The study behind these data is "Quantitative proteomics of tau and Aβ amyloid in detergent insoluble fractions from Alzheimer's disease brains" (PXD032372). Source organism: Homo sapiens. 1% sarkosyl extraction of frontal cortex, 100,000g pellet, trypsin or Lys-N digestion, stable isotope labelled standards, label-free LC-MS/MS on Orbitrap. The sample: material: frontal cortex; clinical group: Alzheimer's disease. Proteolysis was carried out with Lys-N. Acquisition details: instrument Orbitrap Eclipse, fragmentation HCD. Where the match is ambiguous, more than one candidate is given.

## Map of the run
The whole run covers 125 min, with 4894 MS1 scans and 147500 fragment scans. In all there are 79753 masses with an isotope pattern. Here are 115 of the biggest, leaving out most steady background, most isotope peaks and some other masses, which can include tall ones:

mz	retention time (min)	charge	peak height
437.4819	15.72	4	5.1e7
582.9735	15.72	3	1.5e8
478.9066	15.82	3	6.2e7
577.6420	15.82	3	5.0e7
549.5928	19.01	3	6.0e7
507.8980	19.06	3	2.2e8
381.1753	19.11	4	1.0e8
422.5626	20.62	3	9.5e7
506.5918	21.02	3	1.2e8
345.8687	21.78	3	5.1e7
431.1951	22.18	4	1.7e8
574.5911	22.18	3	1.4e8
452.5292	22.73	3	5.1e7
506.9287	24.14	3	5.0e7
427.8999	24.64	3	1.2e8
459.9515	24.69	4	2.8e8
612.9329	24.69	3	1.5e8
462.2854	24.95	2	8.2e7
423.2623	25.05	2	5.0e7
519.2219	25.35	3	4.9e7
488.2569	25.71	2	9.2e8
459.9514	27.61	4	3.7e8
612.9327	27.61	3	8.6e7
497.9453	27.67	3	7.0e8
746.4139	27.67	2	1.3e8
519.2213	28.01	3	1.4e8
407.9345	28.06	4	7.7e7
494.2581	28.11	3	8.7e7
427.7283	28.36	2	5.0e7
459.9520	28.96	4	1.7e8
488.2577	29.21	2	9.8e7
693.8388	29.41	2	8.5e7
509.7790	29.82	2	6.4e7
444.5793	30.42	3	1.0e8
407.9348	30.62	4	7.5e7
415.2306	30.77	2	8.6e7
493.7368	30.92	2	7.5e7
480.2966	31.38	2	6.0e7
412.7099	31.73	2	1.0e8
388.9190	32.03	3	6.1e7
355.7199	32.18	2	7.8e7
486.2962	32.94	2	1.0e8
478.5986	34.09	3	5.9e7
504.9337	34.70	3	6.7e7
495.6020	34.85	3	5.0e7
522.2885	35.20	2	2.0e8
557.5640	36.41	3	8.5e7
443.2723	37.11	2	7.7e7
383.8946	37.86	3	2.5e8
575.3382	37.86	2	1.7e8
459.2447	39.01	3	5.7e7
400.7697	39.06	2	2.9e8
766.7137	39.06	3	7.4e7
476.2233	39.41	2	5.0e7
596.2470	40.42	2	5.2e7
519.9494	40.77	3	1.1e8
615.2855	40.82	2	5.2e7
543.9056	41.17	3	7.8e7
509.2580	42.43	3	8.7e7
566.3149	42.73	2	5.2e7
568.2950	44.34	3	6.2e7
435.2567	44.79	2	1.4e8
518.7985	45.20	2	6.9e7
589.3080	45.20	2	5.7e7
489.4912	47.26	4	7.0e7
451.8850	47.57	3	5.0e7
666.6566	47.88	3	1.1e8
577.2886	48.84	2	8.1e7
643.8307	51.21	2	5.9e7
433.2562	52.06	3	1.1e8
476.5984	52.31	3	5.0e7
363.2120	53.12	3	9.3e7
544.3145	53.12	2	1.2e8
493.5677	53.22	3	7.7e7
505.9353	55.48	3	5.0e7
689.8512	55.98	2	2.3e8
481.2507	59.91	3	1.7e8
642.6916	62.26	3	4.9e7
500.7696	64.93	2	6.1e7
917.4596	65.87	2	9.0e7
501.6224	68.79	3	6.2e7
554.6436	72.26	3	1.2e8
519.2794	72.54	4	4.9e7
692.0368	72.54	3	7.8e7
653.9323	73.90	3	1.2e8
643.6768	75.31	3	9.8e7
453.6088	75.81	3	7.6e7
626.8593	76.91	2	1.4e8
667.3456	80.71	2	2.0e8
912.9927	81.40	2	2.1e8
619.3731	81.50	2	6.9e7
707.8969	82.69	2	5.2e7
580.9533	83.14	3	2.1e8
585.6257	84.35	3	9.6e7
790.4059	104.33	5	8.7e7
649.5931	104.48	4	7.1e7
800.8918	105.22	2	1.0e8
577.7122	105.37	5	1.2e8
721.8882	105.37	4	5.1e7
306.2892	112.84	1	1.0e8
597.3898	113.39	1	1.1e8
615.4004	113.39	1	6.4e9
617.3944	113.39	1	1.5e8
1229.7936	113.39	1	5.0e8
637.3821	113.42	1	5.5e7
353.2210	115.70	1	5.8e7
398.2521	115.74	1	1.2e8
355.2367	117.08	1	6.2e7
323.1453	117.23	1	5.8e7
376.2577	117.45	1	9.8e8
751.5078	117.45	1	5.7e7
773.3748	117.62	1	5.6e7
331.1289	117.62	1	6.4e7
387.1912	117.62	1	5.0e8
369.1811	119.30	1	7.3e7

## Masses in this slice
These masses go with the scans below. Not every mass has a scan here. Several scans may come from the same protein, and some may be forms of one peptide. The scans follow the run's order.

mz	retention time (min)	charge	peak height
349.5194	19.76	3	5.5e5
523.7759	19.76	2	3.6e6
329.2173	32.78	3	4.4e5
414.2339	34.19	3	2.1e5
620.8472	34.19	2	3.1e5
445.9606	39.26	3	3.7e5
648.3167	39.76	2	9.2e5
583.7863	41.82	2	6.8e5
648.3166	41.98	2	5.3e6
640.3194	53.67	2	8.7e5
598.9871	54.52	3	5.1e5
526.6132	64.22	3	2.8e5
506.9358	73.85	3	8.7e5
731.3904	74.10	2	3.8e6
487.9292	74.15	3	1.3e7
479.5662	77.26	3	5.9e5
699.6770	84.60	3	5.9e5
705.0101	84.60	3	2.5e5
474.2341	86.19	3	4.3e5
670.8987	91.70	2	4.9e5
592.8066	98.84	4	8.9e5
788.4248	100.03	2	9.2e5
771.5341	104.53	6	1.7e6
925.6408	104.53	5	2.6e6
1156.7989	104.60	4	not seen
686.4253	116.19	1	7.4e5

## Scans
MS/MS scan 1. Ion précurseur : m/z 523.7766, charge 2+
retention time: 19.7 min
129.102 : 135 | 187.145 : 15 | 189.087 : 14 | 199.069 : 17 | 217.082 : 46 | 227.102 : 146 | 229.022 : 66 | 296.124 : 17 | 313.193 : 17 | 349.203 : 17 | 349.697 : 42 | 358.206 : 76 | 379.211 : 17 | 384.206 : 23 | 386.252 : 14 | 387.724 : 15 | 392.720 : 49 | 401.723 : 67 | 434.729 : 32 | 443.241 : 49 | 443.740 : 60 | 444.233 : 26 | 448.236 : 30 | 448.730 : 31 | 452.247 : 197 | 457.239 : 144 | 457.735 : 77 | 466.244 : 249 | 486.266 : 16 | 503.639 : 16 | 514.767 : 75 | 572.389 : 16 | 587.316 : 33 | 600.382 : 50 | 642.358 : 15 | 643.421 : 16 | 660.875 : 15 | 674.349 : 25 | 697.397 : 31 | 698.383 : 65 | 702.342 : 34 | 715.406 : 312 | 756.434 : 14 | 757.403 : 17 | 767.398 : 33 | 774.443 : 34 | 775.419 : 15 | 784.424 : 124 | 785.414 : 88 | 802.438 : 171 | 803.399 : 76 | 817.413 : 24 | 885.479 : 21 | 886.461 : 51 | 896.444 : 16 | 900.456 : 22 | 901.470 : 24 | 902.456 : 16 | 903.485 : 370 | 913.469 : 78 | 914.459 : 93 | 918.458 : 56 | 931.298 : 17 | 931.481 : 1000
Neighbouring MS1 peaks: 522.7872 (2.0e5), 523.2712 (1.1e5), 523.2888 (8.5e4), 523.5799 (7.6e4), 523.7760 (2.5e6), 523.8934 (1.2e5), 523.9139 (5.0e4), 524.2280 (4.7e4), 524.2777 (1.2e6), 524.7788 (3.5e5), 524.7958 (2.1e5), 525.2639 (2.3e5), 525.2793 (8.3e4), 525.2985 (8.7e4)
Hits: {"KTRTLDSEP": "99%"}
Identified fragments: 931.481 -> b8, 903.485 -> a8, 715.406 -> b6, 466.244 -> b8^2, 802.438 -> b7, 227.102 -> y2-H2O, 457.239 -> b8-H2O^2, 784.424 -> b7-H2O, 914.459 -> b8-NH3, 785.414 -> b7-NH3, 913.469 -> b8-H2O, 457.735 -> b8-NH3^2, 358.206 -> b6^2, 514.767 -> p-H2O^2, 401.723 -> b7^2, 698.383 -> b6-NH3, 918.458 -> y8, 600.382 -> b5, 392.720 -> b7-H2O^2, 217.082 -> int SE, 349.697 -> b6-NH3^2, 774.443 -> a7, 697.397 -> b6-H2O, 199.069 -> int SE-H2O, 349.203 -> b6-H2O^2, 486.266 -> int RTLD, 572.389 -> a5, 189.087 -> int SE-CO, 386.252 -> b3

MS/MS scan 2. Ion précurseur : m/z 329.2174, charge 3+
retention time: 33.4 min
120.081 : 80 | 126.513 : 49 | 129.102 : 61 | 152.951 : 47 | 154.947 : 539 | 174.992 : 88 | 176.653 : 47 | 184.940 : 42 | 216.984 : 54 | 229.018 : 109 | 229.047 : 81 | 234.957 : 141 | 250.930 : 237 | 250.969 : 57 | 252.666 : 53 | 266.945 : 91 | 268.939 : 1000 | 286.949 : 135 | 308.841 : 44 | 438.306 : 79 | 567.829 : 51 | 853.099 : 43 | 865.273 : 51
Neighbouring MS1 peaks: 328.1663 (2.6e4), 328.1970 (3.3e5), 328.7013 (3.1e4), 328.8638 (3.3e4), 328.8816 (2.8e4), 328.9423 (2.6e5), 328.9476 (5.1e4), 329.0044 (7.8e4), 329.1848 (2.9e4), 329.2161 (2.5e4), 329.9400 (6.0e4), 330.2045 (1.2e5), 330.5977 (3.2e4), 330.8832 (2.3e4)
Hits: unidentified

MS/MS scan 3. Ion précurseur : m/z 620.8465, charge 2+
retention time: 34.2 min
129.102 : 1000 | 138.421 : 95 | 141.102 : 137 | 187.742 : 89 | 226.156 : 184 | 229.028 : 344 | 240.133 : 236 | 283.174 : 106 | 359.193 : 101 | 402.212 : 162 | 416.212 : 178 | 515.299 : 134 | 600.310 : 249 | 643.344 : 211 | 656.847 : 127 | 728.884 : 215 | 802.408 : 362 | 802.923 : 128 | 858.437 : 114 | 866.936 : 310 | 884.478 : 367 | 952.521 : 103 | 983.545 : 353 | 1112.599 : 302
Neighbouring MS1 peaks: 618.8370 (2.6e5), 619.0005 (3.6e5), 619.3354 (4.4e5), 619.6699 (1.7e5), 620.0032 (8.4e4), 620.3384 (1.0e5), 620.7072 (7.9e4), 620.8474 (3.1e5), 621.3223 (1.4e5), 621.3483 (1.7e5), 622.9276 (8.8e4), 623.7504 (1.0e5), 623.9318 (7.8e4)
Hits: {"KEVLQNLGPKD": "99%"}
Identified fragments: 884.478 -> y8, 983.545 -> y9, 1112.599 -> y10, 240.133 -> b2-H2O, 643.344 -> y6, 416.212 -> y4, 283.174 -> int GPK, 359.193 -> y3

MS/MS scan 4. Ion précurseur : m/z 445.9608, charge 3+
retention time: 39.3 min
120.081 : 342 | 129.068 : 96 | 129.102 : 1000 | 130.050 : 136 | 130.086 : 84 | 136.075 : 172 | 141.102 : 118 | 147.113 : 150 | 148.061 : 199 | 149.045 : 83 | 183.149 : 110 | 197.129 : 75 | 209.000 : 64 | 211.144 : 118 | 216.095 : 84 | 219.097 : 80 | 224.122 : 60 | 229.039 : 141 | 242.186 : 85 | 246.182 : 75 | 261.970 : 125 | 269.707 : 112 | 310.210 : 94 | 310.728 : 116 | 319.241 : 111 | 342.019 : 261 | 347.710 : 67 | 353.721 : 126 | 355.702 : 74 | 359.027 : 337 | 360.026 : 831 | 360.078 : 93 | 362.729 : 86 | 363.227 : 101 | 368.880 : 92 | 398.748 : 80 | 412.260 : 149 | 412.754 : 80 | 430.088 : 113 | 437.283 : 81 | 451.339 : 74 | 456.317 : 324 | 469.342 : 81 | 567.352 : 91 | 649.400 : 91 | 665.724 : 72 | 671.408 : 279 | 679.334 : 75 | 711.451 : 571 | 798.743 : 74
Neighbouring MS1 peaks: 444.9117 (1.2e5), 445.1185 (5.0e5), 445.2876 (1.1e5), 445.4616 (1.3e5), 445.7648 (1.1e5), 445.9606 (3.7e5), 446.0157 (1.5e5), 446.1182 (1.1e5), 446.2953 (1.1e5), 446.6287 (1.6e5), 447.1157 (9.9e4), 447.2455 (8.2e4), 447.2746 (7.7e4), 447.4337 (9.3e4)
Hits: {"KIKVPVSQPIVK": "99%"}
Identified fragments: 129.102 -> y1-H2O, 456.317 -> y4, 671.408 -> y6, 147.113 -> y1, 567.352 -> y5-NH3, 242.186 -> b2, 130.086 -> y1-NH3, 469.342 -> b4, 246.182 -> y2, 451.339 -> b4-H2O

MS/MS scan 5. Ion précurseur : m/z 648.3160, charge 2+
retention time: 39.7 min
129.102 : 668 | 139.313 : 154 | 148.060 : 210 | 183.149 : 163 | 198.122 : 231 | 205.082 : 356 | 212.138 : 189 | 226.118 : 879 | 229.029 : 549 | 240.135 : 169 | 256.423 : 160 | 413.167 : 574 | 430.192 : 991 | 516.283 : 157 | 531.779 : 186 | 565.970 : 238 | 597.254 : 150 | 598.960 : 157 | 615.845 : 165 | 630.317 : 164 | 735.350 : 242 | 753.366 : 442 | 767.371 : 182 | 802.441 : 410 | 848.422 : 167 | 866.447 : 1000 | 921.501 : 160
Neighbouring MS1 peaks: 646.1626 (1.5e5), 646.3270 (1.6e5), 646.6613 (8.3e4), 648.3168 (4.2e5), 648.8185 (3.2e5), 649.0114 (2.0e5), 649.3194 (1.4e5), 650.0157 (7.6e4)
Hits: {"KQVYM[Oxidation]SLPQGE": "99%"}
Identified fragments: 866.447 -> b7, 430.192 -> y4, 226.118 -> int PQ, 413.167 -> y4-NH3, 753.366 -> b6, 205.082 -> y2, 735.350 -> b6-H2O, 198.122 -> int PQ-CO, 148.060 -> y1, 240.135 -> b2-NH3, 848.422 -> b7-H2O, 630.317 -> y6

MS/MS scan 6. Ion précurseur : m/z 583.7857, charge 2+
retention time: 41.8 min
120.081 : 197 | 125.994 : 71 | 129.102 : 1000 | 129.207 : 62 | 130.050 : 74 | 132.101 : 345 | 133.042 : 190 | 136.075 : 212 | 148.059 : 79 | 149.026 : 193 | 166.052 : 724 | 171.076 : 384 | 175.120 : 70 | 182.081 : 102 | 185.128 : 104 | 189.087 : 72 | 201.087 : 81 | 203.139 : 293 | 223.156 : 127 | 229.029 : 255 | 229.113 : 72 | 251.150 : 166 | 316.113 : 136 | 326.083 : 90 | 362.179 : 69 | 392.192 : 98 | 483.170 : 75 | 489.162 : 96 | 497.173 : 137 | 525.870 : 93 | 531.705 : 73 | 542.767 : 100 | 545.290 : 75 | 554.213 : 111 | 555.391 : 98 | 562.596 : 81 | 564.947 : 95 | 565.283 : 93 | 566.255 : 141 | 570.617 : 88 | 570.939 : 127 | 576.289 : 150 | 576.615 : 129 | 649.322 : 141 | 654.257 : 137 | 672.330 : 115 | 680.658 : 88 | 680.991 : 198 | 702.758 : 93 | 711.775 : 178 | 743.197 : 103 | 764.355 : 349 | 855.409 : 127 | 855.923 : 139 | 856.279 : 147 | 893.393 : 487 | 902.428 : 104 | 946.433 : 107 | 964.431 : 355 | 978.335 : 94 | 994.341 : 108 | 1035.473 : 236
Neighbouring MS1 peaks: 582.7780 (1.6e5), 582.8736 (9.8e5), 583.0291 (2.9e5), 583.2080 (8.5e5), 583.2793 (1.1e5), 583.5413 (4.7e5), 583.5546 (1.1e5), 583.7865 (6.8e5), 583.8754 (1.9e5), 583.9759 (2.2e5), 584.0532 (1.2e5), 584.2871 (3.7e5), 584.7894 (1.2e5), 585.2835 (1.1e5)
Hits: {"KQFSSADEAAL": "99%"}
Identified fragments: 893.393 -> b8, 964.431 -> b9, 764.355 -> b7, 132.101 -> y1, 203.139 -> y2, 1035.473 -> b10, 120.081 -> F immonium, 649.322 -> b6, 316.113 -> int ADE, 946.433 -> b9-H2O, 185.128 -> y2-H2O

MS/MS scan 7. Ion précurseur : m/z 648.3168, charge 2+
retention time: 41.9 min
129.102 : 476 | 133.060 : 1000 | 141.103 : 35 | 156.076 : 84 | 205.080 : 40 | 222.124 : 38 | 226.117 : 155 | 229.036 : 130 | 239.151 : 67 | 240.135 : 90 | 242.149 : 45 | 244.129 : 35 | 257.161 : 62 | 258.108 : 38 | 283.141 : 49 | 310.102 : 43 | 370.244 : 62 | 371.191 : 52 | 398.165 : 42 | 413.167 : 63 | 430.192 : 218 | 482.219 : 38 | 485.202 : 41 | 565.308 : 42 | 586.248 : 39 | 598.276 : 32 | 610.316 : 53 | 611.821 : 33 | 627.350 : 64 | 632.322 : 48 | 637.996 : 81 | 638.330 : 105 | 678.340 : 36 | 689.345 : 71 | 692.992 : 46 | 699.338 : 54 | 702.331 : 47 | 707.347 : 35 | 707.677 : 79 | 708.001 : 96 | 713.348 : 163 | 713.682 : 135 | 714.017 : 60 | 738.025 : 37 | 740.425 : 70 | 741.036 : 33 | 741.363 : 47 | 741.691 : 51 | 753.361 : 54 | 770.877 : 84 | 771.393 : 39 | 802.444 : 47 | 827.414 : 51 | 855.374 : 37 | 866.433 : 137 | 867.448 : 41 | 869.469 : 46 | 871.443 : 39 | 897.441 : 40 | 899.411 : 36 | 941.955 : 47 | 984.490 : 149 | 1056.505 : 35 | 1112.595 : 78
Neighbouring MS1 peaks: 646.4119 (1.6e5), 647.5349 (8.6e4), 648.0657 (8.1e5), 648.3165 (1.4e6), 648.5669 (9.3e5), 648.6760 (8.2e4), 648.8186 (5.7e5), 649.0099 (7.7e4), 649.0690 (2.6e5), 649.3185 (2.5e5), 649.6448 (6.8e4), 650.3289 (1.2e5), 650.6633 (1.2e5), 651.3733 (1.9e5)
The same precursor as scan 5, but 2 min later. The peaks in common include scan 5's b6, b7, y2 and y4.
Hits: {"KQVYM[Oxidation]SLPQGE": "90%"}
Identified fragments: 430.192 -> y4, 713.348 -> y7-CH4SO, 866.433 -> b7, 240.135 -> b2-NH3, 239.151 -> b2-H2O, 413.167 -> y4-NH3, 257.161 -> b2, 753.361 -> b6, 802.444 -> b7-CH4SO, 205.080 -> y2

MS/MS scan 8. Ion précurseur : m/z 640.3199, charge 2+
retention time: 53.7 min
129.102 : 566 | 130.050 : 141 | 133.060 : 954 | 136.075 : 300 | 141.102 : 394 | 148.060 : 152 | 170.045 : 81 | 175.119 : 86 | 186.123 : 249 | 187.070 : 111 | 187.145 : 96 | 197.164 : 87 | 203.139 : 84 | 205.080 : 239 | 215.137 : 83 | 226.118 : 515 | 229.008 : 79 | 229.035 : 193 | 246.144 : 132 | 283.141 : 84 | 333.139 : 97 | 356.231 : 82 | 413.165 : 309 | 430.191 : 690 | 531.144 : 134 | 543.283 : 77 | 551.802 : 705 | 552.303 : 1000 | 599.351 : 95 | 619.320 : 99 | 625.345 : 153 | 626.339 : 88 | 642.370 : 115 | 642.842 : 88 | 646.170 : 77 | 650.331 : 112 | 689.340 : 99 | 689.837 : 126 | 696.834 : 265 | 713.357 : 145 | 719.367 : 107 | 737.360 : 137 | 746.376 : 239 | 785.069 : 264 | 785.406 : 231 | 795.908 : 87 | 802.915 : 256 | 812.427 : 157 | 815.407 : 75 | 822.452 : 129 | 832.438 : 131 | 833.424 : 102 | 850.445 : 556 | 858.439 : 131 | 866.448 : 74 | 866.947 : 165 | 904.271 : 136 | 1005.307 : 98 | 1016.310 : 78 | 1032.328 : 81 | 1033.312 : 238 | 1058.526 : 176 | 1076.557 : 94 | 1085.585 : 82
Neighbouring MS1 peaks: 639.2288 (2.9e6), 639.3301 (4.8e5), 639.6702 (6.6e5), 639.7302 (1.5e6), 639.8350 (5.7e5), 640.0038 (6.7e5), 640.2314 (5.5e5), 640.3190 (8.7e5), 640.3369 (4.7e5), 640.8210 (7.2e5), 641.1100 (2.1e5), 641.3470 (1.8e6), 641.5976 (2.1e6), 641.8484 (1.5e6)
Relative to scan 5, this peptide measures about 15.99 Da lighter. The peaks in common include scan 5's y1, y2 and y4. Moved by the same mass: that scan's b6 to 737.360, b7 to 850.445.
Hits: {"KQVYMSLPQGE": "99%"}
Identified fragments: 430.191 -> y4, 850.445 -> b7, 413.165 -> y4-NH3, 136.075 -> Y immonium, 205.080 -> y2, 1058.526 -> b9-NH3, 148.060 -> y1, 130.050 -> y1-H2O, 737.360 -> b6, 832.438 -> b7-H2O, 822.452 -> a7, 650.331 -> b5, 187.070 -> y2-H2O, 833.424 -> b7-NH3, 333.139 -> y3, 283.141 -> int PQG, 356.231 -> b3, 543.283 -> y5

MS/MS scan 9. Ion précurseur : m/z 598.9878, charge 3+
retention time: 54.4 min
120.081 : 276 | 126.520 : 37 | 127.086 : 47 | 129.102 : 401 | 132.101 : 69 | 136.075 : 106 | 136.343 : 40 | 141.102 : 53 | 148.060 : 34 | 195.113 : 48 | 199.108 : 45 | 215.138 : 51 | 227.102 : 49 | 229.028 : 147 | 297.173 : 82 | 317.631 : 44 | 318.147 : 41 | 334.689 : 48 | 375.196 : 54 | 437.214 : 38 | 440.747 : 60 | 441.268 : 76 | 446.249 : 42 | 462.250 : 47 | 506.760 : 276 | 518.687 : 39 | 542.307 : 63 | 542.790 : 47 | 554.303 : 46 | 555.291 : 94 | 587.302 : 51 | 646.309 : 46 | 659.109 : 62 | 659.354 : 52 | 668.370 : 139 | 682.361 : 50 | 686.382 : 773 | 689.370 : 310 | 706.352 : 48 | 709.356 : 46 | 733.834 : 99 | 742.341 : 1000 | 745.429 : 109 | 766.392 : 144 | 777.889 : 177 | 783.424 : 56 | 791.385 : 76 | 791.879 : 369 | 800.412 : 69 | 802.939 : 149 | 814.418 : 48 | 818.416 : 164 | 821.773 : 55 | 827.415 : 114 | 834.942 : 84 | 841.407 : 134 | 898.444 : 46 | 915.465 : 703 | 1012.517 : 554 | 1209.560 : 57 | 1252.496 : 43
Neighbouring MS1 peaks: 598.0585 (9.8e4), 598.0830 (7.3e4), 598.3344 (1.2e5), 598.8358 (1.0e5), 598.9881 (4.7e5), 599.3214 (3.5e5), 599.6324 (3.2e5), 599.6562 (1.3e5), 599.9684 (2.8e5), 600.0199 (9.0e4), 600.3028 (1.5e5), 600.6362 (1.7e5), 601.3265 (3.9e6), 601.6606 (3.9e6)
Hits: {"KQIATSGPPPEGGLRWT": "90%"}
Identified fragments: 686.382 -> b7, 915.465 -> y8, 1012.517 -> y9, 689.370 -> y6, 506.760 -> y9^2, 120.081 -> b2-H2O^2, 818.416 -> y7, 668.370 -> b7-H2O, 555.291 -> y10^2, 800.412 -> y7-H2O, 440.747 -> b9^2, 783.424 -> b8, 227.102 -> int PE, 195.113 -> int PP, 334.689 -> b7-H2O^2, 462.250 -> y3, 898.444 -> y8-NH3, 199.108 -> int PE-CO

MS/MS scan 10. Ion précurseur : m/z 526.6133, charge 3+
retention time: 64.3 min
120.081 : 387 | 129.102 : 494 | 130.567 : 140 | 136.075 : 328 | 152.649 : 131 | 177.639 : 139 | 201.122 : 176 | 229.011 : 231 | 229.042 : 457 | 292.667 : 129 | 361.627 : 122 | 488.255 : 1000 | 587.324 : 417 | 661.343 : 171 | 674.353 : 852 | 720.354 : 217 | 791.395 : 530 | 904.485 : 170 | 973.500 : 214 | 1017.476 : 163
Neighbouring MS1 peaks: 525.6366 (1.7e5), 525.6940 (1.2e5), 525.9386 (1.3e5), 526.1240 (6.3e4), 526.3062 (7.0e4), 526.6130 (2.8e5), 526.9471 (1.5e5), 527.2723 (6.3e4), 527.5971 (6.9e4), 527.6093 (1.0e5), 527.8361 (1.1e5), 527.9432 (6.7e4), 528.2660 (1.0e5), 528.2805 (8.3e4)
Hits: {"KTLDFDALSVGQRGA": "90%"}
Identified fragments: 488.255 -> y5, 674.353 -> y7, 791.395 -> b7, 587.324 -> y6, 120.081 -> F immonium, 720.354 -> b6, 973.500 -> y10, 201.122 -> int LS, 904.485 -> b8

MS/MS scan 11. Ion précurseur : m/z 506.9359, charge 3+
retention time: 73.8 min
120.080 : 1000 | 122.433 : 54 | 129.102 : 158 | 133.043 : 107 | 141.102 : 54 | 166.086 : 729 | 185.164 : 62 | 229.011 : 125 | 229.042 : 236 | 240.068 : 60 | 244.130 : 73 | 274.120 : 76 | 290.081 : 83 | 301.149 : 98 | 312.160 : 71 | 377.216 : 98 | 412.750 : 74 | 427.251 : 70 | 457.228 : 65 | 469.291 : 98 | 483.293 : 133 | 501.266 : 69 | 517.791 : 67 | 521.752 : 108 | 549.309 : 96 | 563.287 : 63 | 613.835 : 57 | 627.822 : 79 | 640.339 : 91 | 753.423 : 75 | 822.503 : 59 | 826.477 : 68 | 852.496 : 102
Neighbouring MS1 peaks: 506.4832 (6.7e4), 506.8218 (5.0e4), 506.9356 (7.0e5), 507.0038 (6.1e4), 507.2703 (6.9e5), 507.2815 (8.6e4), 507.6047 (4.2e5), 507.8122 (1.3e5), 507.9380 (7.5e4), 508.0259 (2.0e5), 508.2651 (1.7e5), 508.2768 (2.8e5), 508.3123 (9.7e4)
Hits: {"KD[Carbamidomethyl]PNKLVLC[Carbamidomethyl]EVF": "40%", "KDPNK[Carbamidomethyl]LVLC[Carbamidomethyl]EVF": "25%", "[Carbamidomethyl]-KDPNKLVLC[Carbamidomethyl]EVF": "5%"}
Identified fragments, assuming the first: 120.080 -> F immonium, 166.086 -> y1, 483.293 -> b8^2, 133.043 -> C(cam) immonium, 852.496 -> b7, 377.216 -> b6^2, 301.149 -> b2, 640.339 -> b5, 290.081 -> int C[Carbamidomethyl]E, 627.822 -> b10^2, 274.120 -> int LC[Carbamidomethyl], 753.423 -> b6, 312.160 -> b5-NH3^2, 501.266 -> p-NH3^3

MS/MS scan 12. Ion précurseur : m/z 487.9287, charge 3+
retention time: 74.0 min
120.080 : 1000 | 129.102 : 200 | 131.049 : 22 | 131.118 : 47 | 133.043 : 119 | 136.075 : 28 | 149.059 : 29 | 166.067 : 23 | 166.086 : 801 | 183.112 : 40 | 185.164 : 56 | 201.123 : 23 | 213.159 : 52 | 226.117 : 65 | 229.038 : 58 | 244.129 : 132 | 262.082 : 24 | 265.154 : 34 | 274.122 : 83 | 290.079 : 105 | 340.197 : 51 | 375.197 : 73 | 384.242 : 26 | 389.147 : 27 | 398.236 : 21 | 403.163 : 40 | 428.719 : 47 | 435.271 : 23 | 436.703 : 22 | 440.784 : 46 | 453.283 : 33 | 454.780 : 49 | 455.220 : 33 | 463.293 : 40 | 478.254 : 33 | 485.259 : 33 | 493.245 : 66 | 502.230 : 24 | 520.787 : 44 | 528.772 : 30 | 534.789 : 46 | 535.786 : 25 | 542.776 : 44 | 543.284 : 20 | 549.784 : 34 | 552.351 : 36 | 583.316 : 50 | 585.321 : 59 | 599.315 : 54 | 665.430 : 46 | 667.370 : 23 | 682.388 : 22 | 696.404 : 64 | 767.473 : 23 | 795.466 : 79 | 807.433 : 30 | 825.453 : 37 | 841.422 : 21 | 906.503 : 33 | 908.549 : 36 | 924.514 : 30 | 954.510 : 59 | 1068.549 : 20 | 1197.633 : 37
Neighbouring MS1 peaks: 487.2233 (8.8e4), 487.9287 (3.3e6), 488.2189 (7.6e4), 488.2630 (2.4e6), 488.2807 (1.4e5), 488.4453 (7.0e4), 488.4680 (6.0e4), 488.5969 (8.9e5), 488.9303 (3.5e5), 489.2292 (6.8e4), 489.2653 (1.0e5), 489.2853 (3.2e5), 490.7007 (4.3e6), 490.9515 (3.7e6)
Hits: {"KDPNKLVLC[Carbamidomethyl]EVF": "99%"}
Identified fragments: 120.080 -> F immonium, 166.086 -> y1, 244.129 -> b2, 133.043 -> C(cam) immonium, 290.079 -> int C[Carbamidomethyl]E, 274.122 -> int LC[Carbamidomethyl], 795.466 -> b7, 226.117 -> b2-H2O, 696.404 -> b6, 185.164 -> int LV-CO, 599.315 -> b10^2, 213.159 -> int LV, 340.197 -> b6-NH3^2, 583.316 -> b5, 454.780 -> b8^2, 665.430 -> int PNKLVL, 534.789 -> b9^2, 403.163 -> int LC[Carbamidomethyl]E, 1197.633 -> b10, 552.351 -> int PNKLV, 908.549 -> b8, 265.154 -> y2, 453.283 -> int PNKL, 455.220 -> b4, 389.147 -> int C[Carbamidomethyl]EV, 502.230 -> int VLC[Carbamidomethyl]E, 262.082 -> int C[Carbamidomethyl]E-CO, 767.473 -> a7, 398.236 -> b7^2

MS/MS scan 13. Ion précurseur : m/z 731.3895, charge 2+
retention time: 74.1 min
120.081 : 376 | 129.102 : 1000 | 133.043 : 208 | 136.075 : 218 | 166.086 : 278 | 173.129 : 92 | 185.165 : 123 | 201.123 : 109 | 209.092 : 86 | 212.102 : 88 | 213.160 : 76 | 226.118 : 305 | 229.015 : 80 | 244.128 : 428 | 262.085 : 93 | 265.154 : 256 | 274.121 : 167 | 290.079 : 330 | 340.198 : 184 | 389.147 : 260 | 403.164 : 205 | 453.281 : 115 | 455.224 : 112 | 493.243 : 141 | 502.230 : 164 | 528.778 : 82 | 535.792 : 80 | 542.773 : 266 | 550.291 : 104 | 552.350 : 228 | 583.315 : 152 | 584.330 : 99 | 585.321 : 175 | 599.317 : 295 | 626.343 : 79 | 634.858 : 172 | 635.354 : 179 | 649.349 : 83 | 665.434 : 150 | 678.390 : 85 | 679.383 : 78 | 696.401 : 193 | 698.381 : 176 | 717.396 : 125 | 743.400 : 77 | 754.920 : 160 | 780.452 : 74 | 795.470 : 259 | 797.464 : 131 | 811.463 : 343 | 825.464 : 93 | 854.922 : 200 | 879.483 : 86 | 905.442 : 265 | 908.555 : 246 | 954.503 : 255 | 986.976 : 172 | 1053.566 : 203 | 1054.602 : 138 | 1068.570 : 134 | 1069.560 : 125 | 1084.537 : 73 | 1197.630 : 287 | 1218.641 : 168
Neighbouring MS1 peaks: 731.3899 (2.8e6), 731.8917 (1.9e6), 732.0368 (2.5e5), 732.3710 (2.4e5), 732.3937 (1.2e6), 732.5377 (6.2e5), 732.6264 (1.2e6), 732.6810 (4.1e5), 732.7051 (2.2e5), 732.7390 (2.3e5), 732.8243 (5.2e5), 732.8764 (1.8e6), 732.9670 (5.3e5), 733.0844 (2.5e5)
Same neutral mass as scan 12, in a different charge state and at about the same time. The peaks in common include scan 12's b5, b6, b7, b8, b10, b10^2, y1 and y2.
Hits: {"KDPNKLVLC[Carbamidomethyl]EVF": "99%"}
Identified fragments: 244.128 -> b2, 120.081 -> F immonium, 226.118 -> b2-H2O, 599.317 -> b10^2, 1197.630 -> b10, 166.086 -> y1, 389.147 -> int C[Carbamidomethyl]EV, 795.470 -> b7, 265.154 -> y2, 908.555 -> b8, 552.350 -> int PNKLV, 133.043 -> C(cam) immonium, 403.164 -> int LC[Carbamidomethyl]E, 696.401 -> b6, 340.198 -> int PNK, 1218.641 -> y10, 502.230 -> int VLC[Carbamidomethyl]E, 583.315 -> b5, 665.434 -> int PNKLVL, 453.281 -> int PNKL, 455.224 -> b4, 678.390 -> b6-H2O

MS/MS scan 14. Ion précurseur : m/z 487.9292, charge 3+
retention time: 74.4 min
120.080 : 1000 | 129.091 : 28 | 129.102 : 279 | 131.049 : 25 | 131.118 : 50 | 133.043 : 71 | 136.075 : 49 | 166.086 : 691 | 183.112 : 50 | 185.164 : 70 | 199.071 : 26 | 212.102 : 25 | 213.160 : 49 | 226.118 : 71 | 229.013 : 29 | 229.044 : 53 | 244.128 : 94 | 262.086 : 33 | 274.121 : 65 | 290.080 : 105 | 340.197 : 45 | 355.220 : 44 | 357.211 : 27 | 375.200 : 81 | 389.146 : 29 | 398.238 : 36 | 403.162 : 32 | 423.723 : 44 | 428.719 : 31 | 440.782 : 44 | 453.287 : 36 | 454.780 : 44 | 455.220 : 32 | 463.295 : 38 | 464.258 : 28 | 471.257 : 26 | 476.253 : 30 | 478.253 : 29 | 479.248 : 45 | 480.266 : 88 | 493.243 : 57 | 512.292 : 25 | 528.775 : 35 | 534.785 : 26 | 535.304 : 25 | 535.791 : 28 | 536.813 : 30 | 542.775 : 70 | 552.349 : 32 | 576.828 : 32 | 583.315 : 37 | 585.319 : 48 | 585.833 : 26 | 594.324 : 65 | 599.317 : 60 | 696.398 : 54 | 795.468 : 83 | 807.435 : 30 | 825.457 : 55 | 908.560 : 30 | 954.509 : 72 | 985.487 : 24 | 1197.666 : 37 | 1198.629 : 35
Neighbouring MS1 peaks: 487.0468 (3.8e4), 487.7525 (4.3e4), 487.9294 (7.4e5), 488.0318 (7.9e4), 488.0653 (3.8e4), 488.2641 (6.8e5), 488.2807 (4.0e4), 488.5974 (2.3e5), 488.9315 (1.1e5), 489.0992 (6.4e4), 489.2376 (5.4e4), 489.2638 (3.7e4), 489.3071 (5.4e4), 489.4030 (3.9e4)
Same neutral mass as scan 13, in a different charge state and at about the same time. Shared peaks include that scan's b2, b4, b5, b6, b7, b8, b10^2 and y1.
Hits: {"KDPNKLVLC[Carbamidomethyl]EVF": "99%"}
Identified fragments: 120.080 -> F immonium, 166.086 -> y1, 290.080 -> int C[Carbamidomethyl]E, 244.128 -> b2, 795.468 -> b7, 226.118 -> b2-H2O, 133.043 -> C(cam) immonium, 185.164 -> int LV-CO, 274.121 -> int LC[Carbamidomethyl], 599.317 -> b10^2, 696.398 -> b6, 213.160 -> int LV, 340.197 -> int PNK, 454.780 -> b8^2, 583.315 -> b5, 398.238 -> b7^2, 262.086 -> int C[Carbamidomethyl]E-CO, 552.349 -> int PNKLV, 455.220 -> b4, 403.162 -> int LC[Carbamidomethyl]E, 908.560 -> b8, 389.146 -> int C[Carbamidomethyl]EV, 212.102 -> int PN

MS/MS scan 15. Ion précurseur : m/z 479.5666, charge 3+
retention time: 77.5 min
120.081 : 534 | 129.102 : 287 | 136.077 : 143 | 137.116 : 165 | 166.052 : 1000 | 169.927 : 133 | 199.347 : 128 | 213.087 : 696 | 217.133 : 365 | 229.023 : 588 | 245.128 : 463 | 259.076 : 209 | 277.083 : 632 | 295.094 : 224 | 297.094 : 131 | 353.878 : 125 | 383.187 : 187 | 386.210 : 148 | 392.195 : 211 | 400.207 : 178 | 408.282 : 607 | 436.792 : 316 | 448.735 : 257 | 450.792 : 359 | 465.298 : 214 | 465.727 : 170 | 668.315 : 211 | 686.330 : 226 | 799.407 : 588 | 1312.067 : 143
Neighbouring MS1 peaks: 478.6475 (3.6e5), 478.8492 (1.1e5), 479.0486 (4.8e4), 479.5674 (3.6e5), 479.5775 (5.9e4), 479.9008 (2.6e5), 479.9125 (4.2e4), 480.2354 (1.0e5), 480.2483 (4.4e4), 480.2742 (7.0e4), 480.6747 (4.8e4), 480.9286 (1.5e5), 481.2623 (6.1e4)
Hits: {"KGHEFSIPFVEM[Oxidation]": "90%"}
Identified fragments: 166.052 -> y1, 277.083 -> y2-H2O, 799.407 -> b7, 120.081 -> F immonium, 448.735 -> b8^2, 686.330 -> b6, 295.094 -> y2, 668.315 -> b6-H2O, 400.207 -> b7^2

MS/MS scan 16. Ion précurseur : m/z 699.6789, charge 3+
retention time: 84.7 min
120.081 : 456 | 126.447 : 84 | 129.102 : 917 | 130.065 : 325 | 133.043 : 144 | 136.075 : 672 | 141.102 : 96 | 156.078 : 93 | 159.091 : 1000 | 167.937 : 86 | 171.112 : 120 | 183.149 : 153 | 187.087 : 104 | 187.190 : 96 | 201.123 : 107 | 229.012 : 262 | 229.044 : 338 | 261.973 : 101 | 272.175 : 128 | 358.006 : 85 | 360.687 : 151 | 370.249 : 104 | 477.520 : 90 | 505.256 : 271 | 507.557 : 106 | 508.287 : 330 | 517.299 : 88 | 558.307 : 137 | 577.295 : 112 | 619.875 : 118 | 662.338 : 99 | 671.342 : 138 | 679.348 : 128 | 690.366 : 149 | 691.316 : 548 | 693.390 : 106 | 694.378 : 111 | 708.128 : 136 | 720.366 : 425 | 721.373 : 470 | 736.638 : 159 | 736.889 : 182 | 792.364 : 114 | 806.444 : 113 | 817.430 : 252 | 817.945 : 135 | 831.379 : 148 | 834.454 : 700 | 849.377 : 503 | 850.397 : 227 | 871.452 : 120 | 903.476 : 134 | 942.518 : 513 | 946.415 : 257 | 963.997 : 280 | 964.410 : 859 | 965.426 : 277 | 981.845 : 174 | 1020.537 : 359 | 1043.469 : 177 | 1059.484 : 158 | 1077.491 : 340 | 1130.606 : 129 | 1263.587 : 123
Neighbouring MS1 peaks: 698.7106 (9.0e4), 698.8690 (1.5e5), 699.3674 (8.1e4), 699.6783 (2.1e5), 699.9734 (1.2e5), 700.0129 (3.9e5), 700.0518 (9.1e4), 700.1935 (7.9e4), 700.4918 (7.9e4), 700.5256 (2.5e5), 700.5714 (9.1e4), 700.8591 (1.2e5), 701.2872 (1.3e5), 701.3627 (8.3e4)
Hits: {"KVQAMYIWIDGTGEGLRC[Carbamidomethyl]": "99%"}
Identified fragments: 159.091 -> W immonium, 964.410 -> y9, 834.454 -> b7, 136.075 -> Y immonium, 691.316 -> y6, 849.377 -> y8, 721.373 -> b6, 1020.537 -> b8, 1077.491 -> y10, 505.256 -> y4, 946.415 -> y9-H2O, 817.430 -> b7-NH3, 1059.484 -> y10-H2O, 831.379 -> y8-H2O, 133.043 -> C(cam) immonium, 558.307 -> b5, 1263.587 -> y11, 171.112 -> int GL, 792.364 -> y7

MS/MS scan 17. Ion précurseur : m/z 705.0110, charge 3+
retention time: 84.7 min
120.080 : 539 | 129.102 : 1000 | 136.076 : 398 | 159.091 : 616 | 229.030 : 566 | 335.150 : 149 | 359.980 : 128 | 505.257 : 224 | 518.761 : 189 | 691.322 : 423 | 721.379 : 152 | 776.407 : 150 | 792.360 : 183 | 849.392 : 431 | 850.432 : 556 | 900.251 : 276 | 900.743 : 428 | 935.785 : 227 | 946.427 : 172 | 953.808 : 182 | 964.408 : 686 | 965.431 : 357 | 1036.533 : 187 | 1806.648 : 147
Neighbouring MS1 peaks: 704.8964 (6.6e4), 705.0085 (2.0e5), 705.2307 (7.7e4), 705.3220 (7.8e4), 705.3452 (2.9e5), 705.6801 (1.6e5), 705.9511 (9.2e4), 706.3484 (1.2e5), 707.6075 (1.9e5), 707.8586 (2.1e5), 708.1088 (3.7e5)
Against scan 16, this peptide measures about 16.00 Da heavier. Shared peaks include scan 16's y4, y6, y7, y8 and y9. Moved by the same mass: that scan's b8 to 1036.533.
Hits: {"KVQAM[Oxidation]YIWIDGTGEGLRC[Carbamidomethyl]": "85%"}
Identified fragments: 964.408 -> y9, 159.091 -> W immonium, 849.392 -> y8, 691.322 -> y6, 136.076 -> Y immonium, 505.257 -> y4, 518.761 -> b8^2, 1036.533 -> b8, 792.360 -> y7, 335.150 -> y2

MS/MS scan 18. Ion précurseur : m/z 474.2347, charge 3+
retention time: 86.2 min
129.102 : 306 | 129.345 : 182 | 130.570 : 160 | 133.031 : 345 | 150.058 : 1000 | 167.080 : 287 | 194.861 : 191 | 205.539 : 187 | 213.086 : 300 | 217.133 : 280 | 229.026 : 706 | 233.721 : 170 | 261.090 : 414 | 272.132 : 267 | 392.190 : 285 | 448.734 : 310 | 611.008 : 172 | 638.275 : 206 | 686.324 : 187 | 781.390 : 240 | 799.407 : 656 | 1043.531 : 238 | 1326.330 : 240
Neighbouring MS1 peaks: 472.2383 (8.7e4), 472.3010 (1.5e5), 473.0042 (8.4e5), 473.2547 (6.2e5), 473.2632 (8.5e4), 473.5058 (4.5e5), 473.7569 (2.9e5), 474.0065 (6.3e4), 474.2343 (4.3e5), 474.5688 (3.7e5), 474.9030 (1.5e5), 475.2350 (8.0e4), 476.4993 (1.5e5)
Relative to scan 15, this peptide measures about 16.00 Da lighter. Recurring here: scan 15's b6, b7 and b8^2. Shifted by that mass: that scan's y1 to 150.058.
Hits: {"KGHEFSIPFVEM": "90%"}
Identified fragments: 150.058 -> y1, 799.407 -> b7, 261.090 -> y2-H2O, 448.734 -> b8^2, 1043.531 -> b9, 686.324 -> b6

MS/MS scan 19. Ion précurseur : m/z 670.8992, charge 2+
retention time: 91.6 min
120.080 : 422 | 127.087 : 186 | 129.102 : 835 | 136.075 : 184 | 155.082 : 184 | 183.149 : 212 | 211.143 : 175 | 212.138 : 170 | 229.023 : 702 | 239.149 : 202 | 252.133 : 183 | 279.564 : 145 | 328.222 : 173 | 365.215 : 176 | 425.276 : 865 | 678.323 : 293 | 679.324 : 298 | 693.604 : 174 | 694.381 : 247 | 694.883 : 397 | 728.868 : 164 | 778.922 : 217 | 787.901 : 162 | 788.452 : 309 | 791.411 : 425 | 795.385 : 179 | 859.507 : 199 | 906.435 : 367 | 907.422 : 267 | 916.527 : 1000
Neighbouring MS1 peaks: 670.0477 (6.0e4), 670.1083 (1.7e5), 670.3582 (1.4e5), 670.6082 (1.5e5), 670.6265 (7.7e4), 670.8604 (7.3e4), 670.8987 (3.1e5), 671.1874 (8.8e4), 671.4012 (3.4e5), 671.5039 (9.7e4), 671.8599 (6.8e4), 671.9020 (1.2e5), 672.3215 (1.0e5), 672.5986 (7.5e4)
Hits: {"KQGTIFLAGPPLV": "90%"}
Identified fragments: 916.527 -> b9, 425.276 -> y4, 120.080 -> F immonium, 239.149 -> b2-H2O, 859.507 -> b8, 252.133 -> int GPP, 328.222 -> y3

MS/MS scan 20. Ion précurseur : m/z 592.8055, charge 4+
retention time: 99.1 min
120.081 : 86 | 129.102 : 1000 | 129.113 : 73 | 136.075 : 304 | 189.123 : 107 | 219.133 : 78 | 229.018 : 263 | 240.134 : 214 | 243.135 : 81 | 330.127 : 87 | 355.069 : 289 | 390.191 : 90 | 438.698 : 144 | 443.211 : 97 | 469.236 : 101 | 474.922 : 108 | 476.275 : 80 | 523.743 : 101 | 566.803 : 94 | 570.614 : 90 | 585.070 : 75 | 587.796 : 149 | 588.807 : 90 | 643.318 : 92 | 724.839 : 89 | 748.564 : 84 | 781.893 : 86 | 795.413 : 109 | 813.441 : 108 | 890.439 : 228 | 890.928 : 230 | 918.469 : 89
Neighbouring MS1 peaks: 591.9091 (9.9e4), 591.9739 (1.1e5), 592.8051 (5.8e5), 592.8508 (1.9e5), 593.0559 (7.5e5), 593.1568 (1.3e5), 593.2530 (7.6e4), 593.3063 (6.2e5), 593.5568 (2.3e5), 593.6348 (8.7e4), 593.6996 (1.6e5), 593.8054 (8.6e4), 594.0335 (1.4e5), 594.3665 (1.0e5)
Hits: {"KAM[Oxidation]REEN[Deamidated]GLKYIEEAIEKLS": "85%"}
Identified fragments: 136.075 -> Y immonium, 890.439 -> b15^2, 587.796 -> b10^2, 438.698 -> b7^2, 795.413 -> y14-H2O^2, 523.743 -> b9^2, 443.211 -> int IEEA, 588.807 -> y10-H2O^2, 918.469 -> y8, 330.127 -> int EEA, 781.893 -> b13-NH3^2, 243.135 -> b4-H2O^2, 476.275 -> y4, 219.133 -> y2, 129.113 -> R immonium

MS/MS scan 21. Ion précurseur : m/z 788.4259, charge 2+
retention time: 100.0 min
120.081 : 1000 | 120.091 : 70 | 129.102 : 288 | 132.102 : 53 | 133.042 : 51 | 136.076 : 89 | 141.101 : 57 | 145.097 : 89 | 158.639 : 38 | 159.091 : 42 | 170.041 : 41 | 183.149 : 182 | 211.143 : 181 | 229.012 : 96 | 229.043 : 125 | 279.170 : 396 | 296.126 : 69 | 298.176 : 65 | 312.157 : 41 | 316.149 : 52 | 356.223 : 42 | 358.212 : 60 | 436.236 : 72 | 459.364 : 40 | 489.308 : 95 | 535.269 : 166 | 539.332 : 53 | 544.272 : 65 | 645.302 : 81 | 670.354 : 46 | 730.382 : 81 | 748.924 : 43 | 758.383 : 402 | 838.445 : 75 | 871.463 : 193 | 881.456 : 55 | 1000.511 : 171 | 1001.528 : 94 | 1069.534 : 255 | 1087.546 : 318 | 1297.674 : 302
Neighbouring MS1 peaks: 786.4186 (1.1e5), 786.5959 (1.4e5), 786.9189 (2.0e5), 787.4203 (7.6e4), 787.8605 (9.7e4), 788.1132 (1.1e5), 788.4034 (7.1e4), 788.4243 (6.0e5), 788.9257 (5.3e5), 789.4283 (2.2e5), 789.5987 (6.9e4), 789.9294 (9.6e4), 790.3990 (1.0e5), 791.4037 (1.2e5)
Hits: {"KQVC[Carbamidomethyl]EIIESPLFL": "99%"}
Identified fragments: 120.081 -> F immonium, 758.383 -> b6, 279.170 -> y2, 1087.546 -> b9, 1297.674 -> b11, 1069.534 -> b9-H2O, 871.463 -> b7, 183.149 -> int PL-CO, 211.143 -> int PL, 1000.511 -> b8, 535.269 -> b9-H2O^2, 489.308 -> y4, 645.302 -> b5, 436.236 -> b7^2, 298.176 -> int SPL, 544.272 -> b9^2, 358.212 -> int PLF, 132.102 -> y1, 133.042 -> C(cam) immonium, 356.223 -> b3

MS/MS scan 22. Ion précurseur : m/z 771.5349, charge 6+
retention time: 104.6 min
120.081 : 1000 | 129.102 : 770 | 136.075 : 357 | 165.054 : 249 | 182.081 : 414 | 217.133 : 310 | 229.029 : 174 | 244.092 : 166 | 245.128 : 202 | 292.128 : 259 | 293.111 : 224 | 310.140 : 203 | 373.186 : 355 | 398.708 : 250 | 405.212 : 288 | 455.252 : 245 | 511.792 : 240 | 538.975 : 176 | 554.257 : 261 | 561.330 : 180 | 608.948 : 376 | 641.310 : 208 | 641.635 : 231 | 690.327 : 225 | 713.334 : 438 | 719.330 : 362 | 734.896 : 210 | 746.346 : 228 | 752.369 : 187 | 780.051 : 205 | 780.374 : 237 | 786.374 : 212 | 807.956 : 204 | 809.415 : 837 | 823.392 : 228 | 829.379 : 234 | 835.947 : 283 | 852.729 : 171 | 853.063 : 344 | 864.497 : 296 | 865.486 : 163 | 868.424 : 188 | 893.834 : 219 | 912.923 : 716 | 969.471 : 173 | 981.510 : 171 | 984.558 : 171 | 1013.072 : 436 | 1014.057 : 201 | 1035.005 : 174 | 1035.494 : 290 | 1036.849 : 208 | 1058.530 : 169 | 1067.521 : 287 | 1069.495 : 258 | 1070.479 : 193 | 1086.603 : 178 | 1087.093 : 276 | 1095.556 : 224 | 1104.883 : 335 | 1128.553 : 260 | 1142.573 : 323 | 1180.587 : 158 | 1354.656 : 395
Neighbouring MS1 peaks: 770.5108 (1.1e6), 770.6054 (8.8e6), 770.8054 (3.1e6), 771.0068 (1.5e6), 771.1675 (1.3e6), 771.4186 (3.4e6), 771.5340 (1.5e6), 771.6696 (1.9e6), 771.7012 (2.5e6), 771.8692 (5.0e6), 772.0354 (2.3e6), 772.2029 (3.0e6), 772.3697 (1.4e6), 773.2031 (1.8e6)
Hits: {"KKGYFEDRRPSANC[Carbamidomethyl]DPFSVTEALIRTC[Carbamidomethyl]LLNETGDEPFQY": "90%"}
Identified fragments: 120.081 -> F immonium, 129.102 -> b2^2, 912.923 -> b15^2, 182.081 -> y1, 608.948 -> b15^3, 719.330 -> b18^3, 136.075 -> Y immonium, 373.186 -> int PFQ, 853.063 -> b22^3 isotope, 1104.883 -> b28^3, 1142.573 -> b29^3, 554.257 -> y4, 292.128 -> y2-H2O, 1069.495 -> b18-H2O^2, 690.327 -> b17^3, 293.111 -> y2-NH3, 641.310 -> b16^3, 310.140 -> y2, 868.424 -> b7, 752.369 -> b19^3, 1035.005 -> b17^2, 969.471 -> y16-H2O^2, 852.729 -> b22^3, 1180.587 -> b30^3

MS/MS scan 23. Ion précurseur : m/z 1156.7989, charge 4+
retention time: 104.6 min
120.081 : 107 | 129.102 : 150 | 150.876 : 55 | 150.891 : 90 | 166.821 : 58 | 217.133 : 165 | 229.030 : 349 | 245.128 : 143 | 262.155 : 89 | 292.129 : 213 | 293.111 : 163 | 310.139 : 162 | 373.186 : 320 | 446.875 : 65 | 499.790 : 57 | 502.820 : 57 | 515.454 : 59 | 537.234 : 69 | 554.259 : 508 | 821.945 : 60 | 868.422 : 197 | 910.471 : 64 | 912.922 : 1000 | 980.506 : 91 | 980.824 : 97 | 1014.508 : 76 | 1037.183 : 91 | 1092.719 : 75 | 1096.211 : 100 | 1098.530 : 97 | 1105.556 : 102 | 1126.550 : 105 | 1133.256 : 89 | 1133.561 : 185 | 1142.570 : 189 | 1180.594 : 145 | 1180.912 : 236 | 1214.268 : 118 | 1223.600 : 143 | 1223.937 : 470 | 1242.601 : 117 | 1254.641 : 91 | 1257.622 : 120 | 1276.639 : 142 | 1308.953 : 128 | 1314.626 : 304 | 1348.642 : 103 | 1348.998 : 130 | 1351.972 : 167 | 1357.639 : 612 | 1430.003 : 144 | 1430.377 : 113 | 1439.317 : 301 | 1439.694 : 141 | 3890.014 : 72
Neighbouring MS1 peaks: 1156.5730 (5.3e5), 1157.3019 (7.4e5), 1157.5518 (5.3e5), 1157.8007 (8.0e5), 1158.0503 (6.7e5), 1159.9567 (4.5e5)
Same neutral mass as scan 22, in a different charge state and at about the same time. Recurring here: that scan's b2^2, b7, b15^2, b29^3, b30^3, y2 and y4.
Hits: {"KKGYFEDRRPSANC[Carbamidomethyl]DPFSVTEALIRTC[Carbamidomethyl]LLNETGDEPFQY": "60%"}
Identified fragments: 912.922 -> b15^2, 1357.639 -> b35^3, 554.259 -> y4, 1223.937 -> b31^3 isotope, 373.186 -> int PFQ, 1314.626 -> b34^3, 292.129 -> y2-H2O, 868.422 -> b7, 1142.570 -> b29^3, 217.133 -> int PF-CO, 293.111 -> y2-NH3, 310.139 -> y2, 129.102 -> b2^2, 1180.594 -> b30^3, 1223.600 -> b31^3, 245.128 -> int PF, 120.081 -> F immonium, 537.234 -> y4-NH3

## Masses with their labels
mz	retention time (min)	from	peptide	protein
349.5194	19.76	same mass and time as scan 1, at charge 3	KTRTLDSEP	GLUL
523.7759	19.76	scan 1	KTRTLDSEP	GLUL
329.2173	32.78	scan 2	unknown	-
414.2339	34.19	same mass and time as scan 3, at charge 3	KEVLQNLGPKD	DPYSL3
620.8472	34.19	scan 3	KEVLQNLGPKD	DPYSL3
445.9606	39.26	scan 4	KIKVPVSQPIVK	PPP2R5C
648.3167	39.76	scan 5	KQVYM[Oxidation]SLPQGE	GLUL
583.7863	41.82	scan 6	KQFSSADEAAL	MCCC2
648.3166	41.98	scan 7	KQVYM[Oxidation]SLPQGE	GLUL
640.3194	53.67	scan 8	KQVYMSLPQGE	GLUL
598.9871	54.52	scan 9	KQIATSGPPPEGGLRWT	SVIP
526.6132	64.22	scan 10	KTLDFDALSVGQRGA	DPYSL3
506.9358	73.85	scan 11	KD[Carbamidomethyl]PNKLVLC[Carbamidomethyl]EVF (only a guess)	GLUL, if the peptide is right
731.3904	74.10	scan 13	KDPNKLVLC[Carbamidomethyl]EVF	GLUL
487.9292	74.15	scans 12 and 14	KDPNKLVLC[Carbamidomethyl]EVF	GLUL
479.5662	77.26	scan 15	KGHEFSIPFVEM[Oxidation]	TNR
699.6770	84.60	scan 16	KVQAMYIWIDGTGEGLRC[Carbamidomethyl]	GLUL
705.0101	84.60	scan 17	KVQAM[Oxidation]YIWIDGTGEGLRC[Carbamidomethyl]	GLUL
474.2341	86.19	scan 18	KGHEFSIPFVEM	TNR
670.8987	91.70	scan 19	KQGTIFLAGPPLV	MCCC2
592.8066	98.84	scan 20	KAM[Oxidation]REEN[Deamidated]GLKYIEEAIEKLS	GLUL
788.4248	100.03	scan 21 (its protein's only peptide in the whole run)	KQVC[Carbamidomethyl]EIIESPLFL	COPS6 (rests on one peptide)
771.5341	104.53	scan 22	KKGYFEDRRPSANC[Carbamidomethyl]DPFSVTEALIRTC[Carbamidomethyl]LLNETGDEPFQY	GLUL
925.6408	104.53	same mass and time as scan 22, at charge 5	KKGYFEDRRPSANC[Carbamidomethyl]DPFSVTEALIRTC[Carbamidomethyl]LLNETGDEPFQY	GLUL
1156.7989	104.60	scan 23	KKGYFEDRRPSANC[Carbamidomethyl]DPFSVTEALIRTC[Carbamidomethyl]LLNETGDEPFQY (uncertain)	GLUL, if the peptide is right
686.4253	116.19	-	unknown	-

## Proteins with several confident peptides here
- Scans 1, 5, 7, 8, 12, 13, 14, 16, 17, 20 and 22: 6 peptides of Glutamine synthetase (GLUL, P15104). These scans cover residues 14-51, 91-102, 259-278 and 333-371 of its 373 residues. Scans 11 and 23 may belong here too.
- Scans 3 and 10: 2 peptides of Isoform LCRMP-4 of Dihydropyrimidinase-related protein 3 (DPYSL3, Q14195-2). These scans cover residues 48-62 and 116-126 of its 684 residues.
- Scans 6 and 19: 2 peptides of Methylcrotonoyl-CoA carboxylase beta chain, mitochondrial (MCCC2, Q9HCC0). These scans cover residues 235-247 and 495-505 of its 563 residues.